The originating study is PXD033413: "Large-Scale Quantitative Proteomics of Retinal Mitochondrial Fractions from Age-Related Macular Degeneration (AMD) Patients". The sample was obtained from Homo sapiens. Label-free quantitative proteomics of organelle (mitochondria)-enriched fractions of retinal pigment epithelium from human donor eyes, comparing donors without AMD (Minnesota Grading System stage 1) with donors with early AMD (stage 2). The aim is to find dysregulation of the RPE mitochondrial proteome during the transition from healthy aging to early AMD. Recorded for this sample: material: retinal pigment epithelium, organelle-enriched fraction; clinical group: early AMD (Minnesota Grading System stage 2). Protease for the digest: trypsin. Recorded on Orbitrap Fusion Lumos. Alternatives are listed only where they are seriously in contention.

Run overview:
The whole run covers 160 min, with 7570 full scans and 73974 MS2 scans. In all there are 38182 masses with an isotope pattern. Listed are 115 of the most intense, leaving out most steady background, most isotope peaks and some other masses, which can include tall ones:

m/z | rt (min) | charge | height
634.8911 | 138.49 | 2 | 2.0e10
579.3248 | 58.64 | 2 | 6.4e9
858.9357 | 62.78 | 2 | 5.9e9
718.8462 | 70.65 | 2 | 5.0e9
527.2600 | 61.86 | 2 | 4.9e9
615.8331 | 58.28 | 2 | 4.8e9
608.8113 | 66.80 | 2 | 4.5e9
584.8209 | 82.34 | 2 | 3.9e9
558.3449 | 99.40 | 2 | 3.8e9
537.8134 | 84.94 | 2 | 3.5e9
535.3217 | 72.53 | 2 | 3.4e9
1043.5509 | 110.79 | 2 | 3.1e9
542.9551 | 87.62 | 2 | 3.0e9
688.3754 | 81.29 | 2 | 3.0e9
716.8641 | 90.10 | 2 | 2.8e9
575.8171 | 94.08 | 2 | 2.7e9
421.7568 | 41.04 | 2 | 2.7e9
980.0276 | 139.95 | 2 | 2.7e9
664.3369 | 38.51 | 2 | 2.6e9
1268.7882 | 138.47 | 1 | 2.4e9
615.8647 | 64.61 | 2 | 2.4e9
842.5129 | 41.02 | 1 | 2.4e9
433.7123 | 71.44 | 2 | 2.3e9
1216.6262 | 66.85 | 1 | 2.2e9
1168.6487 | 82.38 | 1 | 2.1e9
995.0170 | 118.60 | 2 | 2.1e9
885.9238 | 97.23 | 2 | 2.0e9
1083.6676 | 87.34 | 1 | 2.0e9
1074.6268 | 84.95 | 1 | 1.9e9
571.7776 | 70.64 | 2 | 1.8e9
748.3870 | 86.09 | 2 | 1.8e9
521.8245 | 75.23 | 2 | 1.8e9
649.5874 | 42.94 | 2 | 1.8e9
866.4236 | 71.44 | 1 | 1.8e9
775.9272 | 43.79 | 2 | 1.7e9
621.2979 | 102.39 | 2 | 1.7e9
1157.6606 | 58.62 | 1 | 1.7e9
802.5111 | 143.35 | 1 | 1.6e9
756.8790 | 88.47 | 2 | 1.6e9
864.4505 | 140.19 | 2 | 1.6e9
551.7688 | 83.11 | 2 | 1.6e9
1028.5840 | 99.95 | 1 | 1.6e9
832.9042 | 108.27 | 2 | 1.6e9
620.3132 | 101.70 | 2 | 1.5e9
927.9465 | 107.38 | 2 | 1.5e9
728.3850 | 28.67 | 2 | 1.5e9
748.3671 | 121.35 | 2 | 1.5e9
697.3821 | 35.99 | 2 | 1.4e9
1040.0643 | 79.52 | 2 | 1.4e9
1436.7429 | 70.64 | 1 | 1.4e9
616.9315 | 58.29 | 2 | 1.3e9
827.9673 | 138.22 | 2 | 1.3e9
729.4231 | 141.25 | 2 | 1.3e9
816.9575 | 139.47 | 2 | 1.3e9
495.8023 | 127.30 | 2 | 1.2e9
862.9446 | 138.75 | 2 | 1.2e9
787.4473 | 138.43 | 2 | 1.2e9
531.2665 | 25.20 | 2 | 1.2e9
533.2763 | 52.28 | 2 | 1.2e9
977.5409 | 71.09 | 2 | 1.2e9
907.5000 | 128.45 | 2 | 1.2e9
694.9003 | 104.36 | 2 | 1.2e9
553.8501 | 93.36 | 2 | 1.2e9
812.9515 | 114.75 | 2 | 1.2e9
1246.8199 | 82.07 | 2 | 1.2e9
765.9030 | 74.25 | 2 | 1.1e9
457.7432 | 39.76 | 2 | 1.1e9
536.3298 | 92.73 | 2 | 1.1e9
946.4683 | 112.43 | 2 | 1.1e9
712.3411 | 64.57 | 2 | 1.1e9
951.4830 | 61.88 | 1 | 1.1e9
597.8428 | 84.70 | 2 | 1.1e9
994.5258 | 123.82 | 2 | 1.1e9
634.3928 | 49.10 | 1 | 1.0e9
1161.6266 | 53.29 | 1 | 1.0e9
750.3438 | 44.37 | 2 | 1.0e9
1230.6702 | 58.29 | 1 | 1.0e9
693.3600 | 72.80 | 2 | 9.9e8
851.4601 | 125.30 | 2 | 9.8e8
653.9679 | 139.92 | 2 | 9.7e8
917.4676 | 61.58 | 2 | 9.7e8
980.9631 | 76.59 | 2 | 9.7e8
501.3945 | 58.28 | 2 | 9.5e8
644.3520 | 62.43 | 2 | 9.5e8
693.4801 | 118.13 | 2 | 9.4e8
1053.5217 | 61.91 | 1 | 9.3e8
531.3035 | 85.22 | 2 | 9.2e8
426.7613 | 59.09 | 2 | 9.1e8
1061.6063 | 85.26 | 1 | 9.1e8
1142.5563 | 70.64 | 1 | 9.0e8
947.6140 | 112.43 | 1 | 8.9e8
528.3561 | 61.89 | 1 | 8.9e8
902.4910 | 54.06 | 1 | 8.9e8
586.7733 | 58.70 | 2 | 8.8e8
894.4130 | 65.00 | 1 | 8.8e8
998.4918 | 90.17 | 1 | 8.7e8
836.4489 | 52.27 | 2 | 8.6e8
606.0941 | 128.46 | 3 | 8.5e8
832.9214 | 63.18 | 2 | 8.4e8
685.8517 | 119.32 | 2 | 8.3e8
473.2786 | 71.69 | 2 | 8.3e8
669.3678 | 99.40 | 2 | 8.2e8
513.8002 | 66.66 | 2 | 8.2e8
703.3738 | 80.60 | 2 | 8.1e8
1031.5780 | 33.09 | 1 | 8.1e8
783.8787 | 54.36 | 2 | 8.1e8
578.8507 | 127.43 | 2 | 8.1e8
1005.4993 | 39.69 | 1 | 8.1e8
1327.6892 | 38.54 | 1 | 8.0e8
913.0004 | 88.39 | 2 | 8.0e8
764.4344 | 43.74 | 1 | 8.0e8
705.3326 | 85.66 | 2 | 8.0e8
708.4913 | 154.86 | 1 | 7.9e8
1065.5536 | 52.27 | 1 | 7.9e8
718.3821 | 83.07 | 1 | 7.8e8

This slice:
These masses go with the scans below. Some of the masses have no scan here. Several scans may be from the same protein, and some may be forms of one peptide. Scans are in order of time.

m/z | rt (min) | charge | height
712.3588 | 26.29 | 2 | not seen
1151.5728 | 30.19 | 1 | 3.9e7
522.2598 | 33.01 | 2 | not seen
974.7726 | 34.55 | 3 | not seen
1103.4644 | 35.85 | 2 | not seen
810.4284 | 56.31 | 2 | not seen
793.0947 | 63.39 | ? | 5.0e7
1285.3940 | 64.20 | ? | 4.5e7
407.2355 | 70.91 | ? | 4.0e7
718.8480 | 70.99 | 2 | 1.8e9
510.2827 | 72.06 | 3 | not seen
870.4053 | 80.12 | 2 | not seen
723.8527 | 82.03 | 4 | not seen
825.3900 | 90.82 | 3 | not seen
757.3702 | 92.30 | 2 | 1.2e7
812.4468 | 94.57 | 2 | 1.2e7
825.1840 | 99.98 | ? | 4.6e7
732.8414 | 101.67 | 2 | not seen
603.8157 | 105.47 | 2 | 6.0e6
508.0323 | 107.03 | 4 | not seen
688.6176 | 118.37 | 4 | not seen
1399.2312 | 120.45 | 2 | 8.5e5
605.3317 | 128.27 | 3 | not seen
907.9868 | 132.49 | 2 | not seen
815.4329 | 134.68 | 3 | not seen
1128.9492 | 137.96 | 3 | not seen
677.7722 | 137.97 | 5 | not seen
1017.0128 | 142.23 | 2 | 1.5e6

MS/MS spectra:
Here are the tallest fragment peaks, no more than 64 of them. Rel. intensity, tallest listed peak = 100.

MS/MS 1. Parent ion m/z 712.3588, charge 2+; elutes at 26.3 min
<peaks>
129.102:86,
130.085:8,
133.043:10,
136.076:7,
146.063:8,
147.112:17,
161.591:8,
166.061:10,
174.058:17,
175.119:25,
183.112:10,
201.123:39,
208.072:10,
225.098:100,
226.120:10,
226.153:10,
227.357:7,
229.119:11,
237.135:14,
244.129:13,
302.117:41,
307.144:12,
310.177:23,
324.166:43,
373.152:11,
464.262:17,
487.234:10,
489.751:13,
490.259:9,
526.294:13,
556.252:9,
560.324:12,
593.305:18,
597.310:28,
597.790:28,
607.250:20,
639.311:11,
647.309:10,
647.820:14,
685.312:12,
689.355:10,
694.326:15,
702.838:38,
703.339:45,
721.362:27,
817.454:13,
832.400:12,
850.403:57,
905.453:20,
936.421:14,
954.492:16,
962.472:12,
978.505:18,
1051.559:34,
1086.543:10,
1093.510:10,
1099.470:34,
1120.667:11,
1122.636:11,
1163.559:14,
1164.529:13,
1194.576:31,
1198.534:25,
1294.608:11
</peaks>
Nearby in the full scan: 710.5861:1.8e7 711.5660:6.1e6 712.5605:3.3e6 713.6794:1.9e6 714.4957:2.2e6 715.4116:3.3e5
Proposed sequence: [Acetyl]-MQAPHKEHLYK (99%)
Protein: Ras-related protein Rab-38 (RAB38, P57729)
Peak labels: 147.11 [y1] | 310.18 [y2] | 560.32 [y4] | 689.36 [y5] | 817.45 [y6] | 1051.56 [y8] | 526.29 [y8(2+)] | 174.06 [b1] | 302.12 [b2] | 373.15 [b3] | 639.31 [b10(2+)] | 129.10 [y1-H2O] | 130.09 [y1-NH3] | 146.06 [a1] | 136.08 [imm Y]

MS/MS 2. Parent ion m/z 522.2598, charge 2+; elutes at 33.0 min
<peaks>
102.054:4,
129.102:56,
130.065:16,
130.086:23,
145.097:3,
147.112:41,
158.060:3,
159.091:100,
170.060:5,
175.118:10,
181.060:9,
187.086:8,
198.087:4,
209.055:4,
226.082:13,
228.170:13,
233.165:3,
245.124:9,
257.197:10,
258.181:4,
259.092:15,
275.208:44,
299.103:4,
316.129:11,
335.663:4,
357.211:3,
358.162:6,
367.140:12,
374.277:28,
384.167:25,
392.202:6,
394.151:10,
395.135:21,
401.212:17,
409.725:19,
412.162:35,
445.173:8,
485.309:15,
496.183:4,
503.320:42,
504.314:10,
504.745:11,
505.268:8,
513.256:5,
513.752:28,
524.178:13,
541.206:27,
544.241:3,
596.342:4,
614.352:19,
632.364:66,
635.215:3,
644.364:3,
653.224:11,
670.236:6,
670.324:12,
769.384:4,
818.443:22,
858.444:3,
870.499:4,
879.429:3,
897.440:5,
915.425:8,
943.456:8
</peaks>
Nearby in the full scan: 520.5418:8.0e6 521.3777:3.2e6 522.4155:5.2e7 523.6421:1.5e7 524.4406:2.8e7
Proposed sequence: [Glu->pyro-Glu]-ENWEEVKK (75%); something unlisted (25%)
Protein: Retinoid isomerohydrolase (RPE65, Q16518), if the peptide is right
Peak labels: 147.11 [y1] | 275.21 [y2] | 374.28 [y3] | 503.32 [y4] | 632.36 [y5] | 818.44 [y6] | 409.73 [y6(2+)] | 226.08 [b2] | 412.16 [b3] | 541.21 [b4] | 129.10 [y1-H2O] | 130.09 [y1-NH3] | 257.20 [y2-H2O] | 258.18 [y2-NH3] | 485.31 [y4-H2O] | 614.35 [y5-H2O] | 401.21 [y6-NH3(2+)] | 209.06 [b2-NH3] | 394.15 [b3-H2O] | 395.14 [b3-NH3] | 524.18 [b4-NH3] | 653.22 [b5-NH3] | 198.09 [a2] | 384.17 [a3] | 513.26 [parent-H2O(2+)] | 513.75 [parent-NH3(2+)] | 228.17 [VK internal] | 259.09 [EE internal] | 316.13 [WE internal] | 357.21 [EVK internal] | 358.16 [EEV internal] | 445.17 [WEE internal] | 544.24 [WEEV internal] | 102.05 [imm E] | 159.09 [imm W]

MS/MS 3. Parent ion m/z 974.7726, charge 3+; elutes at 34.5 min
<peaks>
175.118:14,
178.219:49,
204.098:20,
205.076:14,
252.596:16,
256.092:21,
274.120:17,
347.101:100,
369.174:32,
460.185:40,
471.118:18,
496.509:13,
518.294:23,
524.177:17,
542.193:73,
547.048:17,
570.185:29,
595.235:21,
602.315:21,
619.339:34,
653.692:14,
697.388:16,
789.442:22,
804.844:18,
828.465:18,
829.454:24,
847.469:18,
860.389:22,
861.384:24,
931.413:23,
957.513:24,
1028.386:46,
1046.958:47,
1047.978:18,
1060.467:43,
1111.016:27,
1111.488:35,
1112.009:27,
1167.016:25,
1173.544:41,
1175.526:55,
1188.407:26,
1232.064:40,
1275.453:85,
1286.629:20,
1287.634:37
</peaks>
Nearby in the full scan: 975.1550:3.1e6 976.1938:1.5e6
Proposed sequence: DAC[Carbamidomethyl]IIEKGEEHC[Carbamidomethyl]GHLIEAHKEC[Carbamidomethyl]MR (99%)
Protein: Cytochrome c oxidase copper chaperone (COX17, Q14061)
Peak labels: 175.12 [y1] | 595.24 [y4] | 860.39 [y6] | 931.41 [y7] | 1060.47 [y8] | 1173.54 [y9] | 1286.63 [y10] | 1046.96 [y17(2+)] | 1111.02 [y18(2+)] | 1175.53 [y19(2+)] | 1232.06 [y20(2+)] | 347.10 [b3] | 460.19 [b4] | 1167.02 [y19-NH3(2+)]

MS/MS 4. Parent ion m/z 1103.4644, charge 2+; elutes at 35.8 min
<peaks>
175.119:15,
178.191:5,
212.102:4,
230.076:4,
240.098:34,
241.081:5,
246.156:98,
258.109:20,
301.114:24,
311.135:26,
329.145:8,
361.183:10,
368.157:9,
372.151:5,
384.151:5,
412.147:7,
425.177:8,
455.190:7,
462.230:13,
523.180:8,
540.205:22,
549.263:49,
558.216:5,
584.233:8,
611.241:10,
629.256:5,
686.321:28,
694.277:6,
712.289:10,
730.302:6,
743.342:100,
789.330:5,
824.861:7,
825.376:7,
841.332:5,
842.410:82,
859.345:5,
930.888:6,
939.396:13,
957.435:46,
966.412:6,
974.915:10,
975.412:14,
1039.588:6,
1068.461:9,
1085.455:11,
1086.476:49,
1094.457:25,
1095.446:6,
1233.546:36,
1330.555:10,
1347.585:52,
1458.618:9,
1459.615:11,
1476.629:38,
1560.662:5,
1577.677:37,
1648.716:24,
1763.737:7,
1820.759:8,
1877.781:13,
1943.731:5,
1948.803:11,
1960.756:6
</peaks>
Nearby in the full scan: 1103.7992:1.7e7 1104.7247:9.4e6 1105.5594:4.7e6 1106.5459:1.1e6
Proposed sequence: EQAGGDATENFEDVGHSTDAR (99%)
Protein: Cytochrome b5 (CYB5A, P00167)
Peak labels: 175.12 [y1] | 246.16 [y2] | 361.18 [y3] | 462.23 [y4] | 549.26 [y5] | 686.32 [y6] | 743.34 [y7] | 842.41 [y8] | 957.44 [y9] | 1086.48 [y10] | 1233.55 [y11] | 1347.59 [y12] | 1476.63 [y13] | 1577.68 [y14] | 1648.72 [y15] | 824.86 [y15(2+)] | 1763.74 [y16] | 1820.76 [y17] | 1877.78 [y18] | 939.40 [y18(2+)] | 1948.80 [y19] | 974.92 [y19(2+)] | 258.11 [b2] | 329.15 [b3] | 558.22 [b6] | 629.26 [b7] | 730.30 [b8] | 859.35 [b9] | 1960.76 [b19] | 825.38 [y8-NH3] | 1068.46 [y10-H2O] | 1330.56 [y12-NH3] | 1458.62 [y13-H2O] | 1459.62 [y13-NH3] | 1560.66 [y14-NH3] | 930.89 [y18-NH3(2+)] | 966.41 [y19-NH3(2+)] | 240.10 [b2-H2O] | 241.08 [b2-NH3] | 311.14 [b3-H2O] | 368.16 [b4-H2O] | 425.18 [b5-H2O] | 540.21 [b6-H2O] | 611.24 [b7-H2O] | 712.29 [b8-H2O] | 841.33 [b9-H2O] | 1943.73 [b19-NH3] | 1094.46 [parent-H2O(2+)] | 230.08 [GGD internal] | 301.11 [AGGD internal] | 975.41 [y19(2+) 13C]

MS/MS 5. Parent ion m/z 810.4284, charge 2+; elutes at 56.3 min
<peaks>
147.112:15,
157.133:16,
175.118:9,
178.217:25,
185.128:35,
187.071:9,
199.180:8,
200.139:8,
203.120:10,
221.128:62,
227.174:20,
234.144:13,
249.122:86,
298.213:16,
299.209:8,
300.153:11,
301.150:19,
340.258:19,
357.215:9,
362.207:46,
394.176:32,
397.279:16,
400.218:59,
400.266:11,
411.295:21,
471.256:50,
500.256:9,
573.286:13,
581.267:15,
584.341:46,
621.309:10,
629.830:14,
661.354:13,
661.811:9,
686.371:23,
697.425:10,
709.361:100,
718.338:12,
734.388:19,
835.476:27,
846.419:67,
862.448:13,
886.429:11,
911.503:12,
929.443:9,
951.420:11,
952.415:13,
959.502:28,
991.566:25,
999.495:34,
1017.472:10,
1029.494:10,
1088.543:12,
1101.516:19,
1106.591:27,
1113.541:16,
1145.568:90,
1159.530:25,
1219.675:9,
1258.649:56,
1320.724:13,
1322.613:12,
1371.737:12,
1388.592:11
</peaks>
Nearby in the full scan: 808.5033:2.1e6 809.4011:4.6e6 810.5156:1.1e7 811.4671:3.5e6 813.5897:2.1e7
Proposed sequence: TFIIGELHPD[Dehydrated]DRPK (45%); TFIIGELHPDD[Dehydrated]RPK (45%)
Protein: Cytochrome b5 (CYB5A, P00167)
Peak labels for the first candidate: 147.11 [y1] | 400.27 [y3] | 709.36 [y6] | 846.42 [y7] | 959.50 [y8] | 1088.54 [y9] | 1145.57 [y10] | 573.29 [y10(2+)] | 1258.65 [y11] | 629.83 [y11(2+)] | 1371.74 [y12] | 686.37 [y12(2+)] | 249.12 [b2] | 362.21 [b3] | 661.35 [b6] | 911.50 [b8] | 221.13 [a2] | 187.07 [GE internal] | 199.18 [II-CO internal] | 227.17 [II internal] | 300.15 [IGE internal]

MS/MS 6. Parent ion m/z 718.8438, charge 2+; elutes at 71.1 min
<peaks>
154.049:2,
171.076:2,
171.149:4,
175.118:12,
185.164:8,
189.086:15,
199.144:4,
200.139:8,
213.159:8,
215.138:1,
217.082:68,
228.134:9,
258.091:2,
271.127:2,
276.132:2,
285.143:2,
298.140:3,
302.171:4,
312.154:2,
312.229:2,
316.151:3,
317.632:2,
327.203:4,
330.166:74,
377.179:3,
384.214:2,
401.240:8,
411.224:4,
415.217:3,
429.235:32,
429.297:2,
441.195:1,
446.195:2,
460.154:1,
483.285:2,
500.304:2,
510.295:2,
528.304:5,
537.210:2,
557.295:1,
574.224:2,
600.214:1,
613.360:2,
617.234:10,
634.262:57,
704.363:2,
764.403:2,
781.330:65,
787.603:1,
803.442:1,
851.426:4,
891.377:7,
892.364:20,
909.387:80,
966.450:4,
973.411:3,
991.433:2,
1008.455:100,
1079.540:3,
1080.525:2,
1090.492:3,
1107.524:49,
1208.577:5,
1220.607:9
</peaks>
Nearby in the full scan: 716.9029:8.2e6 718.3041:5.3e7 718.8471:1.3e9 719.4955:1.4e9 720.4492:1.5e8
Proposed sequence: SEIVVQFPC[Carbamidomethyl]SDR (99%)
Protein: Retinoid isomerohydrolase (RPE65, Q16518)
Peak labels: 175.12 [y1] | 377.18 [y3] | 537.21 [y4] | 634.26 [y5] | 781.33 [y6] | 909.39 [y7] | 1008.46 [y8] | 1107.52 [y9] | 1220.61 [y10] | 217.08 [b2] | 330.17 [b3] | 429.24 [b4] | 528.30 [b5] | 617.23 [y5-NH3] | 891.38 [y7-H2O] | 892.36 [y7-NH3] | 446.20 [y7-H2O(2+)] | 991.43 [y8-NH3] | 1090.49 [y9-NH3] | 312.15 [b3-H2O] | 411.22 [b4-H2O] | 510.30 [b5-H2O] | 189.09 [a2] | 302.17 [a3] | 401.24 [a4] | 500.30 [a5] | 171.15 [VV-CO internal] | 185.16 [IV-CO internal] | 199.14 [VV internal] | 200.14 [VQ-CO internal] | 213.16 [IV internal] | 228.13 [VQ internal] | 258.09 [PC[Carbamidomethyl] internal] | 276.13 [QF internal] | 312.23 [IVV internal] | 327.20 [VVQ internal] | 460.15 [PC[Carbamidomethyl]SD internal]

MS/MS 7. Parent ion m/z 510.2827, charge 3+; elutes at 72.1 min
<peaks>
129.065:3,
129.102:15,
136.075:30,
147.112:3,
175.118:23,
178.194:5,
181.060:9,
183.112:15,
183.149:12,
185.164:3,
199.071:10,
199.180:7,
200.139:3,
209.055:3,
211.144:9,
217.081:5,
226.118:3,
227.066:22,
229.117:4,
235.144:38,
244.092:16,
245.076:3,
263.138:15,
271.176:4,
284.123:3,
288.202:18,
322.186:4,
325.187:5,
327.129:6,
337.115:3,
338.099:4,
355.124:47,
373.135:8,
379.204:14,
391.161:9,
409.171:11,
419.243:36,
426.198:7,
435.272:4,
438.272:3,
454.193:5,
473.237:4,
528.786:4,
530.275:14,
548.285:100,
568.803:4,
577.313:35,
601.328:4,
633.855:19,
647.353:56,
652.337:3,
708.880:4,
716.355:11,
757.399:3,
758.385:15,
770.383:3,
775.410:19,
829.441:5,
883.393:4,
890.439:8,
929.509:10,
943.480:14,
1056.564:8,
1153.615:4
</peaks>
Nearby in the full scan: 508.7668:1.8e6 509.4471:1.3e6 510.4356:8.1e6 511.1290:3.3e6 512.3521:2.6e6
Proposed sequence: YVLPLNIDKAD[Dehydrated]TGK (60%); YVLPLNIDKADT[Dehydrated]GK (20%); something unlisted (20%)
Protein: Retinoid isomerohydrolase (RPE65, Q16518)
Peak labels for the first candidate: 147.11 [y1] | 473.24 [y5] | 601.33 [y6] | 716.36 [y7] | 829.44 [y8] | 943.48 [y9] | 1056.56 [y10] | 528.79 [y10(2+)] | 1153.62 [y11] | 577.31 [y11(2+)] | 633.86 [y12(2+)] | 263.14 [b2] | 129.10 [y1-H2O] | 568.80 [y11-NH3(2+)] | 235.14 [a2] | 325.19 [PLN internal] | 327.13 [AD[Dehydrated]TG internal] | 438.27 [LPLN internal] | 136.08 [imm Y]

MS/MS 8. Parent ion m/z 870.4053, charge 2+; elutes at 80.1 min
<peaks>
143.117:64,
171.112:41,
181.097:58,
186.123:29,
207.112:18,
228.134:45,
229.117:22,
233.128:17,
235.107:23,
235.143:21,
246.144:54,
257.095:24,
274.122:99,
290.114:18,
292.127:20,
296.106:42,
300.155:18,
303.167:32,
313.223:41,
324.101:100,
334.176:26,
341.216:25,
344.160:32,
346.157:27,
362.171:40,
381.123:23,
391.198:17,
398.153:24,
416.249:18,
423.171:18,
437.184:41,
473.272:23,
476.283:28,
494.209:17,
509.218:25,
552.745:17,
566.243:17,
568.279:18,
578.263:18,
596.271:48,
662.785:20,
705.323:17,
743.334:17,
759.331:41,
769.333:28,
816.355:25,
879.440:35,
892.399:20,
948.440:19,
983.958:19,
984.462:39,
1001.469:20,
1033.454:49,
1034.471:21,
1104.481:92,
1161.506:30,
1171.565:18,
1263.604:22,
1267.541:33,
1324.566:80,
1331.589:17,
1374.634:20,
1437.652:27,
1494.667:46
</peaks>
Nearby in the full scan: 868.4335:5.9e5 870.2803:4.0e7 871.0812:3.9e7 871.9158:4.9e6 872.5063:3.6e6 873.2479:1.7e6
Proposed sequence: YC[Carbamidomethyl]GKPYTYAYGLGLN (99%)
Protein: Retinoid isomerohydrolase (RPE65, Q16518)
Peak labels: 246.14 [y2] | 303.17 [y3] | 416.25 [y4] | 473.27 [y5] | 324.10 [b2] | 381.12 [b3] | 509.22 [b4] | 769.33 [b6] | 1033.45 [b8] | 1104.48 [b9] | 552.75 [b9(2+)] | 1267.54 [b10] | 1324.57 [b11] | 662.79 [b11(2+)] | 1437.65 [b12] | 1494.67 [b13] | 228.13 [y2-H2O] | 229.12 [y2-NH3] | 296.11 [a2] | 292.13 [AYG internal] | 334.18 [YGL internal] | 341.22 [GLGL internal] | 344.16 [PYT-H2O internal] | 346.16 [C[Carbamidomethyl]GK internal] | 362.17 [PYT internal] | 391.20 [YGLG internal] | 596.27 [PYTYA internal] | 759.33 [PYTYAY internal]

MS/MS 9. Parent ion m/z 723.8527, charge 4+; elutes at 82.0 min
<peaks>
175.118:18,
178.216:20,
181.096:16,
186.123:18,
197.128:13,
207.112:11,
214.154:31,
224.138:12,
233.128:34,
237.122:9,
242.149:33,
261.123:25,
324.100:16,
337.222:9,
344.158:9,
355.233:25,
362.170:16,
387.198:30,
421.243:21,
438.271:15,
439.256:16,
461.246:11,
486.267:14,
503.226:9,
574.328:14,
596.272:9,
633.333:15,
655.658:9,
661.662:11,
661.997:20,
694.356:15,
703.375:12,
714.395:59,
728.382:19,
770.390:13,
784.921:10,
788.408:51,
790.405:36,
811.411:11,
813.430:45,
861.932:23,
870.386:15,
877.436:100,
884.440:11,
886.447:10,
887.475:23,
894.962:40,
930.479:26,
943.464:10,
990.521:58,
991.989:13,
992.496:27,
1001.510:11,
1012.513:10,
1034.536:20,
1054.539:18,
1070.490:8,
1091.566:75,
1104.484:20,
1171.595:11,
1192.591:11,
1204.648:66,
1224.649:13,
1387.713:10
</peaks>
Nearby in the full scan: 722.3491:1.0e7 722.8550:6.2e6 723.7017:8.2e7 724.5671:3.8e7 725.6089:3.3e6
Proposed sequence: YC[Carbamidomethyl]GKPYTYAYGLGLNHFVPDRLC[Carbamidomethyl]K (99%)
Protein: Retinoid isomerohydrolase (RPE65, Q16518)
Peak labels: 788.41 [y6] | 887.48 [y7] | 1034.54 [y8] | 1171.60 [y9] | 728.38 [y12(2+)] | 784.92 [y13(2+)] | 813.43 [y14(2+)] | 894.96 [y15(2+)] | 930.48 [y16(2+)] | 1192.59 [y20(2+)] | 324.10 [b2] | 870.39 [b7] | 1104.48 [b9] | 770.39 [y6-H2O] | 886.45 [y15-NH3(2+)] | 344.16 [PYT-H2O internal] | 362.17 [PYT internal] | 596.27 [PYTYA internal]
Probably mixed in: QLLTLSSELSQAR/2 at m/z 723.40, with 175.12 [y1] | 242.15 [b2] | 355.23 [b3] | 461.25 [y4] | 574.33 [y5] | 703.38 [y6] | 790.41 [y7] | 877.44 [y8] | 990.52 [y9] | 1091.57 [y10] | 1204.65 [y11]

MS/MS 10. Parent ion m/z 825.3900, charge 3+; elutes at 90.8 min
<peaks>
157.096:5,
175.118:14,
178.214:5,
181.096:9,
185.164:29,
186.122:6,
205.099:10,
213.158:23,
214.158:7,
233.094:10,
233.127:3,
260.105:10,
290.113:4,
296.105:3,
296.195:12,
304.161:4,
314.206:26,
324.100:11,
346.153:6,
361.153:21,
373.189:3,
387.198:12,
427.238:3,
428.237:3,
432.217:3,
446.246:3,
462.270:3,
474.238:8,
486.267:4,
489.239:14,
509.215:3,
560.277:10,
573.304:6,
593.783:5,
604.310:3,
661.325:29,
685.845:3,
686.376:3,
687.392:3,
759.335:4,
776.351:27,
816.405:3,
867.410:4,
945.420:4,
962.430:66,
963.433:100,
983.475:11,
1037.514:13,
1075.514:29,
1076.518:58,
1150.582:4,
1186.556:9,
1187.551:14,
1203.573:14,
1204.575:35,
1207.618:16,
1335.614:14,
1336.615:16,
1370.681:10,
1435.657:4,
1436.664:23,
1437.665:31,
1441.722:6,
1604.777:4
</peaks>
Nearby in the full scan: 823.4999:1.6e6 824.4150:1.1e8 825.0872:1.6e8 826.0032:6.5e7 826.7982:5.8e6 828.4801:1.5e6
Compared with scan 9, the neutral mass is about 418.23 Da lighter. The peaks in common include scan 9's b2. Moved by the same mass, divided by the ion's charge: scan 9's y14(2+) to 604.31 (y11(2+) here), y15(2+) to 685.85 (y12(2+) here), y20(2+) to 983.48 (y17(2+) here).
Proposed sequence: YC[Carbamidomethyl]GKPYTYAYGLGLN[Ammonia-loss]HFVPDR (70%); something unlisted (30%)
Protein: Retinoid isomerohydrolase (RPE65, Q16518), if the peptide is right
Peak labels: 175.12 [y1] | 387.20 [y3] | 486.27 [y4] | 867.41 [y7] | 1037.51 [y9] | 1150.58 [y10] | 1207.62 [y11] | 604.31 [y11(2+)] | 1370.68 [y12] | 685.85 [y12(2+)] | 1441.72 [y13] | 1604.78 [y14] | 983.48 [y17(2+)] | 324.10 [b2] | 509.22 [b4] | 296.11 [a2]

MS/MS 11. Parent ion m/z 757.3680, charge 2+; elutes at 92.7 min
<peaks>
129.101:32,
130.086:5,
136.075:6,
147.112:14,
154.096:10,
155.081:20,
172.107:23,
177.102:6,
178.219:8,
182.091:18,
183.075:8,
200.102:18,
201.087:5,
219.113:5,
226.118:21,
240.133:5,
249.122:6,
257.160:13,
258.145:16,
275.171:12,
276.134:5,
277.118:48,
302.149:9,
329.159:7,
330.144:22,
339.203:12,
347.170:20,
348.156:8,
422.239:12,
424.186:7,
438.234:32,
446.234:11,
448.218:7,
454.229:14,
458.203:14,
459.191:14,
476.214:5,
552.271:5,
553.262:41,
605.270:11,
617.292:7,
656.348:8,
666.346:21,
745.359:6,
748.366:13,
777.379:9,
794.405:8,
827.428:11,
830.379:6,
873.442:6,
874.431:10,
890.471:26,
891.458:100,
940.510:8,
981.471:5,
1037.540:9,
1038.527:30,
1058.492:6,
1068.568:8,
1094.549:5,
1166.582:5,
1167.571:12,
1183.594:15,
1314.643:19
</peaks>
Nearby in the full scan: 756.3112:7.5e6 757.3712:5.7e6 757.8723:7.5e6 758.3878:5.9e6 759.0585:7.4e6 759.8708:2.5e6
Proposed sequence: QAFEFPQIN[Deamidated]YQK (99%)
Protein: Retinoid isomerohydrolase (RPE65, Q16518)
Peak labels: 147.11 [y1] | 275.17 [y2] | 438.23 [y3] | 553.26 [y4] | 666.35 [y5] | 794.41 [y6] | 891.46 [y7] | 446.23 [y7(2+)] | 1038.53 [y8] | 1167.57 [y9] | 1314.64 [y10] | 200.10 [b2] | 347.17 [b3] | 476.21 [b4] | 129.10 [y1-H2O] | 130.09 [y1-NH3] | 257.16 [y2-H2O] | 258.15 [y2-NH3] | 777.38 [y6-NH3] | 874.43 [y7-NH3] | 182.09 [b2-H2O] | 183.08 [b2-NH3] | 329.16 [b3-H2O] | 330.14 [b3-NH3] | 458.20 [b4-H2O] | 459.19 [b4-NH3] | 605.27 [b5-H2O] | 830.38 [b7-H2O] | 1058.49 [b9-H2O] | 172.11 [a2] | 448.22 [a4] | 748.37 [parent-H2O(2+)] | 219.11 [AF internal] | 226.12 [PQ internal] | 249.12 [FE-CO internal] | 277.12 [FE internal] | 339.20 [PQI internal] | 348.16 [AFE internal] | 424.19 [FEF internal] | 454.23 [PQIN[Deamidated] internal] | 617.29 [PQIN[Deamidated]Y internal] | 136.08 [imm Y]

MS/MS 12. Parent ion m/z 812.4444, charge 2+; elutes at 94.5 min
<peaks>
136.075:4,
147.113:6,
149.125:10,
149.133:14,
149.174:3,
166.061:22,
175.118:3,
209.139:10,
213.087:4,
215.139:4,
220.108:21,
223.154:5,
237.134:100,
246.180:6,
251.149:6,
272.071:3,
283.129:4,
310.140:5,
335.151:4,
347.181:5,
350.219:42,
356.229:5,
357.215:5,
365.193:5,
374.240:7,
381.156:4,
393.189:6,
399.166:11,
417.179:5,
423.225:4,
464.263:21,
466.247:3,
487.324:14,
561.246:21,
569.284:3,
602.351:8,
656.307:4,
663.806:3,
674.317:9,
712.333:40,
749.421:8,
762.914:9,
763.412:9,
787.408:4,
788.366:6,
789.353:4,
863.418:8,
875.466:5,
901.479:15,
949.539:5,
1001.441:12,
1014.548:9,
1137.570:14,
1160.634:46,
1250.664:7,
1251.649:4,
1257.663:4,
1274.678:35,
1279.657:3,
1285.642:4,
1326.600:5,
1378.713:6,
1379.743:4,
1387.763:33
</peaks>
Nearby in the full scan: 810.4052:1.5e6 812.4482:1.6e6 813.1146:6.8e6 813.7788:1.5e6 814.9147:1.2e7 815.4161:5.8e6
Proposed sequence: VHINPNSLFDIQVK (99%)
Protein: Glycogen phosphorylase, muscle form (PYGM, P11217)
Peak labels: 147.11 [y1] | 246.18 [y2] | 374.24 [y3] | 487.32 [y4] | 602.35 [y5] | 749.42 [y6] | 949.54 [y8] | 1160.63 [y10] | 1274.68 [y11] | 1387.76 [y12] | 762.91 [y13(2+)] | 237.13 [b2] | 350.22 [b3] | 464.26 [b4] | 875.47 [b8] | 1137.57 [b10] | 569.28 [b10(2+)] | 1250.66 [b11] | 1378.71 [b12] | 356.23 [y3-H2O] | 357.22 [y3-NH3] | 209.14 [a2] | 223.15 [HI-CO internal] | 251.15 [HI internal] | 365.19 [HIN internal] | 674.32 [PNSLFD internal] | 763.41 [y13(2+) 13C]

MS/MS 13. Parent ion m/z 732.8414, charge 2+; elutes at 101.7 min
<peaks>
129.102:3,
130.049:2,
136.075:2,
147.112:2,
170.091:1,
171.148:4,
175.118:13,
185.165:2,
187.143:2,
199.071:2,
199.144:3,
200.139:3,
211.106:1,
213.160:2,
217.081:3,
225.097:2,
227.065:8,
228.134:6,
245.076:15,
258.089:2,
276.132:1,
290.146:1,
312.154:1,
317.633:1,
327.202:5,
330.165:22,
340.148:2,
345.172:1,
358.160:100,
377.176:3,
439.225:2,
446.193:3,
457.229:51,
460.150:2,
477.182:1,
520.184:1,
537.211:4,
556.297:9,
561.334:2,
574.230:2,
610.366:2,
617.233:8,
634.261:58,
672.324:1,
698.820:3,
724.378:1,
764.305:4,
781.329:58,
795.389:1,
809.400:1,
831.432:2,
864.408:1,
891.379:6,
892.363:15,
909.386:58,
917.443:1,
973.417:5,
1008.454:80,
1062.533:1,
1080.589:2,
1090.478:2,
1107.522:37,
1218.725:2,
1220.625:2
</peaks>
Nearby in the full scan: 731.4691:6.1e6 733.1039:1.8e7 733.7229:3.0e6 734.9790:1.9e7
Relative to scan 6, the neutral mass is about 28.00 Da heavier. Recurring here: that scan's y1, y3, y4, y5, y6, y7, y8 and y9. Moved by the same mass: that scan's b2 to 245.08, b3 to 358.16, b4 to 457.23, b5 to 556.30.
Proposed sequence: [Formyl]-SEIVVQFPC[Carbamidomethyl]SDR (70%); S[Formyl]EIVVQFPC[Carbamidomethyl]SDR (15%)
Protein: Retinoid isomerohydrolase (RPE65, Q16518)
Peak labels for the first candidate: 175.12 [y1] | 290.15 [y2] | 377.18 [y3] | 537.21 [y4] | 634.26 [y5] | 781.33 [y6] | 909.39 [y7] | 1008.45 [y8] | 1107.52 [y9] | 245.08 [b2] | 358.16 [b3] | 457.23 [b4] | 556.30 [b5] | 520.18 [y4-NH3] | 617.23 [y5-NH3] | 764.31 [y6-NH3] | 891.38 [y7-H2O] | 892.36 [y7-NH3] | 446.19 [y7-H2O(2+)] | 227.07 [b2-H2O] | 340.15 [b3-H2O] | 217.08 [a2] | 330.17 [a3] | 171.15 [VV-CO internal] | 185.17 [IV-CO internal] | 199.14 [VV internal] | 200.14 [VQ-CO internal] | 213.16 [IV internal] | 228.13 [VQ internal] | 258.09 [PC[Carbamidomethyl] internal] | 276.13 [QF internal] | 327.20 [VVQ internal] | 460.15 [PC[Carbamidomethyl]SD internal]

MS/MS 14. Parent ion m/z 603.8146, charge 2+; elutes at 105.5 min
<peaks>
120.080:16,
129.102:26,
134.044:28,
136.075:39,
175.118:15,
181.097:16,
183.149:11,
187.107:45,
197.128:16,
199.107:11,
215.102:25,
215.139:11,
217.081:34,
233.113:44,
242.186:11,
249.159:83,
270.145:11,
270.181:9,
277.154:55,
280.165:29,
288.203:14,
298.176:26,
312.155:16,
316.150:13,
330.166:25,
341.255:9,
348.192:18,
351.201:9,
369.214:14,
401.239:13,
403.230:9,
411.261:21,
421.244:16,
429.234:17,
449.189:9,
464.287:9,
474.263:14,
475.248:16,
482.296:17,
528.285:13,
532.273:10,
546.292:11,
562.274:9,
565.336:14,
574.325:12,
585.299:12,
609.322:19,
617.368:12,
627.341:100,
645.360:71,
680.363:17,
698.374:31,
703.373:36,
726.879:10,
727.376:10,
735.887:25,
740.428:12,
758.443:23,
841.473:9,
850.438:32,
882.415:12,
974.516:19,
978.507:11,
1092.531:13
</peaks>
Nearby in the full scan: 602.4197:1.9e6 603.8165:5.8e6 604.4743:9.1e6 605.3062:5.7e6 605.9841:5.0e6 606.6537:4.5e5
Proposed sequence: YIAPTVLTDVD (99%)
Protein: Aldehyde dehydrogenase family 3 member A2 (ALDH3A2, P51648)
Peak labels: 134.04 [y1] | 233.11 [y2] | 449.19 [y4] | 562.27 [y5] | 277.15 [b2] | 348.19 [b3] | 546.29 [b5] | 645.36 [b6] | 758.44 [b7] | 974.52 [b9] | 215.10 [y2-H2O] | 528.29 [b5-H2O] | 740.43 [b7-H2O] | 841.47 [b8-H2O] | 249.16 [a2] | 617.37 [a6] | 181.10 [PT-H2O internal] | 197.13 [LT-H2O internal] | 199.11 [PT internal] | 215.14 [LT internal] | 217.08 [TD internal] | 270.15 [APT internal] | 280.17 [PTV-H2O internal] | 298.18 [PTV internal] | 312.16 [LTD-H2O internal] | 316.15 [TDV internal] | 330.17 [LTD internal] | 369.21 [APTV internal] | 411.26 [PTVL internal] | 429.23 [VLTD internal] | 136.08 [imm Y]

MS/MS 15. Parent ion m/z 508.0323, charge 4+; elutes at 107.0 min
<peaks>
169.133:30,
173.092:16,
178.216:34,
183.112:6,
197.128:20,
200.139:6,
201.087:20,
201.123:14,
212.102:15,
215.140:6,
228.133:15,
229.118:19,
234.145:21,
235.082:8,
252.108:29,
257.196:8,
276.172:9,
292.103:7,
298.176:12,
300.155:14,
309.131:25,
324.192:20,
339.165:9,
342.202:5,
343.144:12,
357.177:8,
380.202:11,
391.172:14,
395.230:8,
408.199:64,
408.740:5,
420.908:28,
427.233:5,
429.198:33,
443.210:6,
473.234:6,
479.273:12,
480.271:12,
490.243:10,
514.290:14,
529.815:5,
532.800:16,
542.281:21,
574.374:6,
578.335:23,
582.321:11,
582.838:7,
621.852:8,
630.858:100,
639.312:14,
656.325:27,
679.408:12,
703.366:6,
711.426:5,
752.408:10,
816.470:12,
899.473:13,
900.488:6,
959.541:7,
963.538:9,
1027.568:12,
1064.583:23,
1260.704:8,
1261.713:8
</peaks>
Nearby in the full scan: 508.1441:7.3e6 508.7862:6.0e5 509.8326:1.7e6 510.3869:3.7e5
Proposed sequence: AEVEINIPVTFHGLFKKS (99%)
Protein: Retinoid isomerohydrolase (RPE65, Q16518)
Peak labels: 234.15 [y2] | 679.41 [y6] | 816.47 [y7] | 408.74 [y7(2+)] | 963.54 [y8] | 1064.58 [y9] | 532.80 [y9(2+)] | 1260.70 [y11] | 630.86 [y11(2+)] | 420.91 [y11(3+)] | 201.09 [b2] | 300.16 [b3] | 429.20 [b4] | 542.28 [b5] | 656.33 [b6] | 621.85 [y11-H2O(2+)] | 173.09 [a2] | 298.18 [PVT internal] | 324.19 [VEI-H2O internal] | 339.17 [EIN-H2O internal] | 342.20 [VEI internal] | 357.18 [EIN internal] | 1261.71 [y11 13C]

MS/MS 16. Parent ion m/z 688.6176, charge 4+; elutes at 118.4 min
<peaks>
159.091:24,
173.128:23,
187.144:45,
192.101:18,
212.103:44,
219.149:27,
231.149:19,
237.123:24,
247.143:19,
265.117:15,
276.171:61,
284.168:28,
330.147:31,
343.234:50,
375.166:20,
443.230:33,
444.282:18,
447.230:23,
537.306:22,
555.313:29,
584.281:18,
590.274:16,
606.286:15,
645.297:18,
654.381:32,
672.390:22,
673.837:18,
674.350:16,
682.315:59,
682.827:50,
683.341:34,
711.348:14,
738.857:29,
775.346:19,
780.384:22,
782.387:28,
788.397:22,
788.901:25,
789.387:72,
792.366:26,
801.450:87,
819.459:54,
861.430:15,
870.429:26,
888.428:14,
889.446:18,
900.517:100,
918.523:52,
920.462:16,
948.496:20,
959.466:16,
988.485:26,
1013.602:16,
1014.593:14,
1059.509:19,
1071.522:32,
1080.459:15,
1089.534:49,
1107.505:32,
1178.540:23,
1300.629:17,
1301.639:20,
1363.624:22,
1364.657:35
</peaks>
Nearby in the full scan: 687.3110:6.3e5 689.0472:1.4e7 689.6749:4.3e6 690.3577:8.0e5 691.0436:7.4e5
Proposed sequence: none found

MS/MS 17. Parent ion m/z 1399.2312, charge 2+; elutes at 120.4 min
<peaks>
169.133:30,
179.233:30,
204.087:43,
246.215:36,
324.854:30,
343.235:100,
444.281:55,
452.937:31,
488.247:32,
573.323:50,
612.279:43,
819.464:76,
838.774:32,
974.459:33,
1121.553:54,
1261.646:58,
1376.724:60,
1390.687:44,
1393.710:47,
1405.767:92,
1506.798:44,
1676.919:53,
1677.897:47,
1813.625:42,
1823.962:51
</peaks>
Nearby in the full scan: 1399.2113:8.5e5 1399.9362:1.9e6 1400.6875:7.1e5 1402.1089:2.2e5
Proposed sequence: FKPS[Formyl]YVHSFGLTPNYIVFVETPVK (25%); FKPSYVHS[Formyl]FGLTPNYIVFVETPVK (5%); something unlisted (70%)
Protein: Retinoid isomerohydrolase (RPE65, Q16518), if the peptide is right
Peak labels for the first candidate: 343.24 [y3] | 444.28 [y4] | 573.32 [y5] | 819.46 [y7] | 1405.77 [y12] | 1506.80 [y13] | 1676.92 [y15] | 1823.96 [y16] | 1261.65 [y22(2+)] | 488.25 [b4] | 974.46 [b8] | 1121.55 [b9] | 612.28 [PS[Formyl]YVH internal]

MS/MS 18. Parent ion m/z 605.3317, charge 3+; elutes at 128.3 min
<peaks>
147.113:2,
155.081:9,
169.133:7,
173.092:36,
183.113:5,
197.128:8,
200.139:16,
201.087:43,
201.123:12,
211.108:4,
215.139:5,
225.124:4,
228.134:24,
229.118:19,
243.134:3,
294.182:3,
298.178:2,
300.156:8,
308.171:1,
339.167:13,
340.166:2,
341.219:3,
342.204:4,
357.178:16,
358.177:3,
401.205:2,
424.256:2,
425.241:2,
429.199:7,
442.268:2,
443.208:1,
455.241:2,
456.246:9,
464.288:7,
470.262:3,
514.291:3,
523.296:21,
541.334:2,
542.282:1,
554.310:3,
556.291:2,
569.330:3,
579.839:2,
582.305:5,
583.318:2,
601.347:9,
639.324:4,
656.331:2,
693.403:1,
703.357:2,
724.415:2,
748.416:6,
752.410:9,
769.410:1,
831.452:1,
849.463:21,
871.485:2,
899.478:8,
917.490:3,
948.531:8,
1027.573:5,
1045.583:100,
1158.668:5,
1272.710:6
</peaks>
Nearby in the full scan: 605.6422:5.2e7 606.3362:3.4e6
Against scan 15, the neutral mass is about 215.13 Da lighter. Shared peaks include that scan's b2, b3, b4, b5 and b6. Moved by the same mass: scan 15's y6 to 464.29 (y4 here), y7 to 601.35 (y5 here), y8 to 748.42 (y6 here), y9 to 849.46 (y7 here), y11 to 1045.58 (y9 here).
Proposed sequence: AEVEINIPVTFHGLFK (99%)
Protein: Retinoid isomerohydrolase (RPE65, Q16518)
Peak labels: 147.11 [y1] | 294.18 [y2] | 464.29 [y4] | 601.35 [y5] | 748.42 [y6] | 849.46 [y7] | 948.53 [y8] | 1045.58 [y9] | 523.30 [y9(2+)] | 1158.67 [y10] | 579.84 [y10(2+)] | 1272.71 [y11] | 693.40 [y12(2+)] | 201.09 [b2] | 300.16 [b3] | 429.20 [b4] | 542.28 [b5] | 656.33 [b6] | 769.41 [b7] | 831.45 [y7-H2O] | 1027.57 [y9-H2O] | 514.29 [y9-H2O(2+)] | 173.09 [a2] | 401.21 [a4] | 169.13 [PV-CO internal] | 183.11 [VT-H2O internal] | 197.13 [PV internal] | 200.14 [IN-CO internal] | 201.12 [VT internal] | 211.11 [EV-H2O internal] | 215.14 [EI-CO internal] | 225.12 [EI-H2O internal] | 228.13 [IN internal] | 229.12 [EV internal] | 243.13 [EI internal] | 298.18 [PVT internal] | 308.17 [HGL internal] | 339.17 [EIN-H2O internal] | 341.22 [INI internal] | 342.20 [VEI internal] | 357.18 [EIN internal] | 424.26 [NIPV internal] | 455.24 [FHGL internal] | 456.25 [VEIN internal] | 470.26 [EINI internal] | 582.31 [PVTFH internal] | 639.32 [PVTFHG internal]

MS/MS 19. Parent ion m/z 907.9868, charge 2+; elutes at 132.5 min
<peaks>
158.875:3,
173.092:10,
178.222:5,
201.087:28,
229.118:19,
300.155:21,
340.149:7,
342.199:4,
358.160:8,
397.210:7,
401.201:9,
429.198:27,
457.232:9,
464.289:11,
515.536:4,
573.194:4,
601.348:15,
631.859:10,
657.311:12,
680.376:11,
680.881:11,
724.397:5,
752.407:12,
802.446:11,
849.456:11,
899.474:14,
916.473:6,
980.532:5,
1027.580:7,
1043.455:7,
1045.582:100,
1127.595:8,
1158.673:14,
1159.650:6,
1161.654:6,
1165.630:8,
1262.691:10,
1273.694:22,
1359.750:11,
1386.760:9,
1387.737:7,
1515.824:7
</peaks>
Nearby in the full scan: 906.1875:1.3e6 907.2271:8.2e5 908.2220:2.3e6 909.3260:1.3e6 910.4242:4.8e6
Against scan 18, this peptide measures about 0.99 Da heavier. Shared peaks include that scan's b2, b3, b4, y4, y5, y7, y9 and y10. Moved by the same mass: scan 18's b6 to 657.31, y11 to 1273.69.
Proposed sequence: AEVEIN[Deamidated]IPVTFHGLFK (99%)
Protein: Retinoid isomerohydrolase (RPE65, Q16518)
Peak labels: 464.29 [y4] | 601.35 [y5] | 849.46 [y7] | 1045.58 [y9] | 1158.67 [y10] | 1273.69 [y11] | 1386.76 [y12] | 1515.82 [y13] | 201.09 [b2] | 300.16 [b3] | 429.20 [b4] | 657.31 [b6] | 1027.58 [y9-H2O] | 752.41 [b14-H2O(2+)] | 173.09 [a2] | 401.20 [a4] | 899.47 [parent-NH3(2+)] | 229.12 [EV internal] | 340.15 [EVE-H2O internal] | 342.20 [VEI internal] | 358.16 [EVE internal] | 457.23 [VEIN[Deamidated] internal]

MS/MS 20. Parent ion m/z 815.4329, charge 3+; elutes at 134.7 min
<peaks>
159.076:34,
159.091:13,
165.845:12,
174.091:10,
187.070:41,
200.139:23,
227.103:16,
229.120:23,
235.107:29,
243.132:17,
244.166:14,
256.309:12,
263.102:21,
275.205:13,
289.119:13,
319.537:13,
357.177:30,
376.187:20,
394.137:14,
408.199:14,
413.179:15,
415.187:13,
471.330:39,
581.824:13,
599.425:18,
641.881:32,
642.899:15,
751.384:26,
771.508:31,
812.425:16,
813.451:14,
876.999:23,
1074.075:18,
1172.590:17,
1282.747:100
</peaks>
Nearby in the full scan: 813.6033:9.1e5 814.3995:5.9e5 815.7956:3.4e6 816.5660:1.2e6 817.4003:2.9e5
Proposed sequence: GEIDFMLENLPEWVTAKPVKK (90%)
Protein: Aldehyde dehydrogenase family 3 member A2 (ALDH3A2, P51648)
Peak labels: 275.21 [y2] | 471.33 [y4] | 599.43 [y5] | 771.51 [y7] | 1282.75 [y11] | 641.88 [y11(2+)] | 187.07 [b2] | 415.19 [b4] | 159.08 [a2] | 200.14 [AK internal] | 227.10 [PE internal] | 229.12 [ID internal] | 235.11 [DF-CO internal] | 243.13 [EI internal] | 263.10 [DF internal] | 357.18 [LEN internal] | 376.19 [IDF internal] | 413.18 [PEW internal] | 159.09 [imm W]

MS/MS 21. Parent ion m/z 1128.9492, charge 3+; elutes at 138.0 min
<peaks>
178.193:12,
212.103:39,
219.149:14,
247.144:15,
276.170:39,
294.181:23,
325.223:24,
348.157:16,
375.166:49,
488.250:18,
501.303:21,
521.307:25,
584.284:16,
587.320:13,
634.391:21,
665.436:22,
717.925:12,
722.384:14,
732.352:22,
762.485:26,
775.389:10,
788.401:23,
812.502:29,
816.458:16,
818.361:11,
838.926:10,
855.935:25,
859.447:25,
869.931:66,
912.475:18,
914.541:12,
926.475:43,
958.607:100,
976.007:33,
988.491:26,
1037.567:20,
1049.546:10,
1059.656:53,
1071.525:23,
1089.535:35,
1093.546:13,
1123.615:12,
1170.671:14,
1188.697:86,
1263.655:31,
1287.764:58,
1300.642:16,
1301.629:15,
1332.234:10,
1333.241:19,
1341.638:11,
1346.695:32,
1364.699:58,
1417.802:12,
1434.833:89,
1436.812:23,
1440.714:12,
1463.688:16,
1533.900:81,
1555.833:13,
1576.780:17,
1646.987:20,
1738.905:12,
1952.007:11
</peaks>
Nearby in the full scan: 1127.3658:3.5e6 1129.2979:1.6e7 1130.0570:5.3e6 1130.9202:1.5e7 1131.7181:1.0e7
Proposed sequence: FKPSYVHSFGLTPNYIVFVETPVKINLFK (99%)
Protein: Retinoid isomerohydrolase (RPE65, Q16518)
Peak labels: 294.18 [y2] | 521.31 [y4] | 634.39 [y5] | 762.49 [y6] | 958.61 [y8] | 1059.66 [y9] | 1188.70 [y10] | 1287.76 [y11] | 1434.83 [y12] | 717.93 [y12(2+)] | 1533.90 [y13] | 1646.99 [y14] | 1332.23 [y23(2+)] | 276.17 [b2] | 722.38 [b6] | 859.45 [b7] | 1093.55 [b9] | 1263.66 [b11] | 1364.70 [b12] | 788.40 [b14(2+)] | 869.93 [b15(2+)] | 926.48 [b16(2+)] | 976.01 [b17(2+)] | 1049.55 [b18(2+)] | 1417.80 [y12-NH3] | 1346.70 [b12-H2O] | 212.10 [PN internal] | 219.15 [VF-CO internal] | 247.14 [VF internal] | 325.22 [PVK internal] | 348.16 [PSY internal] | 375.17 [PNY internal] | 488.25 [PNYI internal] | 584.28 [PSYVH internal] | 587.32 [PNYIV internal] | 665.44 [PVKINL internal]

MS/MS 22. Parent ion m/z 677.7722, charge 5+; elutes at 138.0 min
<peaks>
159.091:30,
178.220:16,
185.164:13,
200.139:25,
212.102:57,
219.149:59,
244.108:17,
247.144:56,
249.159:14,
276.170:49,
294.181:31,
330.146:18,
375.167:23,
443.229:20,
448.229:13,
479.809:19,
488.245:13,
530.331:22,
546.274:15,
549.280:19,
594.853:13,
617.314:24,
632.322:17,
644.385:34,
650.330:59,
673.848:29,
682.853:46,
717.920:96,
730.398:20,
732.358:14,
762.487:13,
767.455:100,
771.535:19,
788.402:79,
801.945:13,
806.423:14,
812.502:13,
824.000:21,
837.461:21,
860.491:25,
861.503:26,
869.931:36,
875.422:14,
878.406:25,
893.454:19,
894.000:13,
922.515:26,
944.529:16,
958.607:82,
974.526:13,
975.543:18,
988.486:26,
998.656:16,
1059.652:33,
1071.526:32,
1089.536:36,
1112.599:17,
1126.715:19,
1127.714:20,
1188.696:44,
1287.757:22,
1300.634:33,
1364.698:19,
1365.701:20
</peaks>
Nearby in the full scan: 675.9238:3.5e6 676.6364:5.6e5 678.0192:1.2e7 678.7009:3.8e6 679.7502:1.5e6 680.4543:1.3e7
The same neutral mass as scan 21, in a different charge state and at about the same time. Recurring here: scan 21's b15(2+), y2, y6, y8, y9, y10, y11 and y12(2+).
Proposed sequence: FKPSYVHSFGLTPNYIVFVETPVKINLFK (90%)
Protein: Retinoid isomerohydrolase (RPE65, Q16518)
Peak labels: 294.18 [y2] | 762.49 [y6] | 958.61 [y8] | 479.81 [y8(2+)] | 1059.65 [y9] | 530.33 [y9(2+)] | 1188.70 [y10] | 594.85 [y10(2+)] | 1287.76 [y11] | 644.39 [y11(2+)] | 717.92 [y12(2+)] | 767.46 [y13(2+)] | 824.00 [y14(2+)] | 276.17 [b2] | 1364.70 [b12] | 682.85 [b12(2+)] | 788.40 [b14(2+)] | 869.93 [b15(2+)] | 443.23 [b4-NH3] | 673.85 [b12-H2O(2+)] | 212.10 [PN internal] | 219.15 [VF-CO internal] | 247.14 [VF internal] | 375.17 [PNY internal] | 1365.70 [b12 13C]

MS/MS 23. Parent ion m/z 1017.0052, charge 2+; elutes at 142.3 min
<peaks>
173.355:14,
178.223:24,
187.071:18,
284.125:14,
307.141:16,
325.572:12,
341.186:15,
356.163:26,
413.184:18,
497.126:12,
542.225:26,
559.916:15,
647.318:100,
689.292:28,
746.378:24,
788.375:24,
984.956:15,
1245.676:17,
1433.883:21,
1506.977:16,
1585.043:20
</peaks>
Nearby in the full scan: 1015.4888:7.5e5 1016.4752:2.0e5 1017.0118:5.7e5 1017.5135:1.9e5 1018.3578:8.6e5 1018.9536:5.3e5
Proposed sequence: C[Pyro-carbamidomethyl]LVGEFVSDALLVPDKC[Carbamidomethyl]K (40%); something unlisted (60%)
Protein: Amyloid-beta precursor protein (APP, P05067), if the peptide is right
Peak labels: 307.14 [y2] | 647.32 [y5] | 746.38 [y6] | 356.16 [b3] | 413.18 [b4] | 542.23 [b5] | 689.29 [b6] | 788.38 [b7] | 187.07 [GE internal]

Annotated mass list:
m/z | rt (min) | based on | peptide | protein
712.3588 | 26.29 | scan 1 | [Acetyl]-MQAPHKEHLYK | RAB38
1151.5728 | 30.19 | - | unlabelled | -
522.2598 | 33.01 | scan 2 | [Glu->pyro-Glu]-ENWEEVKK (uncertain) | RPE65, if the peptide is right
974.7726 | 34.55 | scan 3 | DAC[Carbamidomethyl]IIEKGEEHC[Carbamidomethyl]GHLIEAHKEC[Carbamidomethyl]MR | COX17
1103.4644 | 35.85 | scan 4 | EQAGGDATENFEDVGHSTDAR | CYB5A
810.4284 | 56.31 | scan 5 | TFIIGELHPD[Dehydrated]DRPK (site uncertain) | CYB5A
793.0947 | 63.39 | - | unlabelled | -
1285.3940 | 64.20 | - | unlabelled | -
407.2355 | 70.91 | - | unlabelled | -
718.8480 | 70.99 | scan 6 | SEIVVQFPC[Carbamidomethyl]SDR | RPE65
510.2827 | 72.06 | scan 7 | YVLPLNIDKAD[Dehydrated]TGK (site uncertain) | RPE65
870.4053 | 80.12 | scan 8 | YC[Carbamidomethyl]GKPYTYAYGLGLN | RPE65
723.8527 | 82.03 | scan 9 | YC[Carbamidomethyl]GKPYTYAYGLGLNHFVPDRLC[Carbamidomethyl]K | RPE65
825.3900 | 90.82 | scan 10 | YC[Carbamidomethyl]GKPYTYAYGLGLN[Ammonia-loss]HFVPDR (uncertain) | RPE65, if the peptide is right
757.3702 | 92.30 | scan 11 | QAFEFPQIN[Deamidated]YQK | RPE65
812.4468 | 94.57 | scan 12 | VHINPNSLFDIQVK | PYGM
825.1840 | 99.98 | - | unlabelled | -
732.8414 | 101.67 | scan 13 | [Formyl]-SEIVVQFPC[Carbamidomethyl]SDR (site uncertain) | RPE65
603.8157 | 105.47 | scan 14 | YIAPTVLTDVD | ALDH3A2
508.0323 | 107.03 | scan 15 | AEVEINIPVTFHGLFKKS | RPE65
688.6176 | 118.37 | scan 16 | unlabelled | -
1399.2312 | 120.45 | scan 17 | FKPS[Formyl]YVHSFGLTPNYIVFVETPVK (only a guess) | RPE65, if the peptide is right
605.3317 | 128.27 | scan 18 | AEVEINIPVTFHGLFK | RPE65
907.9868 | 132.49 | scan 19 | AEVEIN[Deamidated]IPVTFHGLFK | RPE65
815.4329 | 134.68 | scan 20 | GEIDFMLENLPEWVTAKPVKK | ALDH3A2
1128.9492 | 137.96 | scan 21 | FKPSYVHSFGLTPNYIVFVETPVKINLFK | RPE65
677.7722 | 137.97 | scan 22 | FKPSYVHSFGLTPNYIVFVETPVKINLFK | RPE65
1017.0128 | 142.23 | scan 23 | C[Pyro-carbamidomethyl]LVGEFVSDALLVPDKC[Carbamidomethyl]K (only a guess) | APP, if the peptide is right

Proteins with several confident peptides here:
- Scans 4 and 5: 2 peptides of Cytochrome b5 (CYB5A, P00167). These scans cover residues 53-73 and 78-91 of its 134 residues.
- Scans 6, 7, 8, 9, 11, 13, 15, 18, 19, 21 and 22: 8 peptides of Retinoid isomerohydrolase (RPE65, Q16518). These scans cover residues 223-263, 368-381, 414-449 and 516-533 of its 533 residues. Scans 2, 10 and 17 may belong here too.
- Scans 14 and 20: 2 peptides of Aldehyde dehydrogenase family 3 member A2 (ALDH3A2, P51648). These scans cover residues 66-86 and 312-322 of its 485 residues.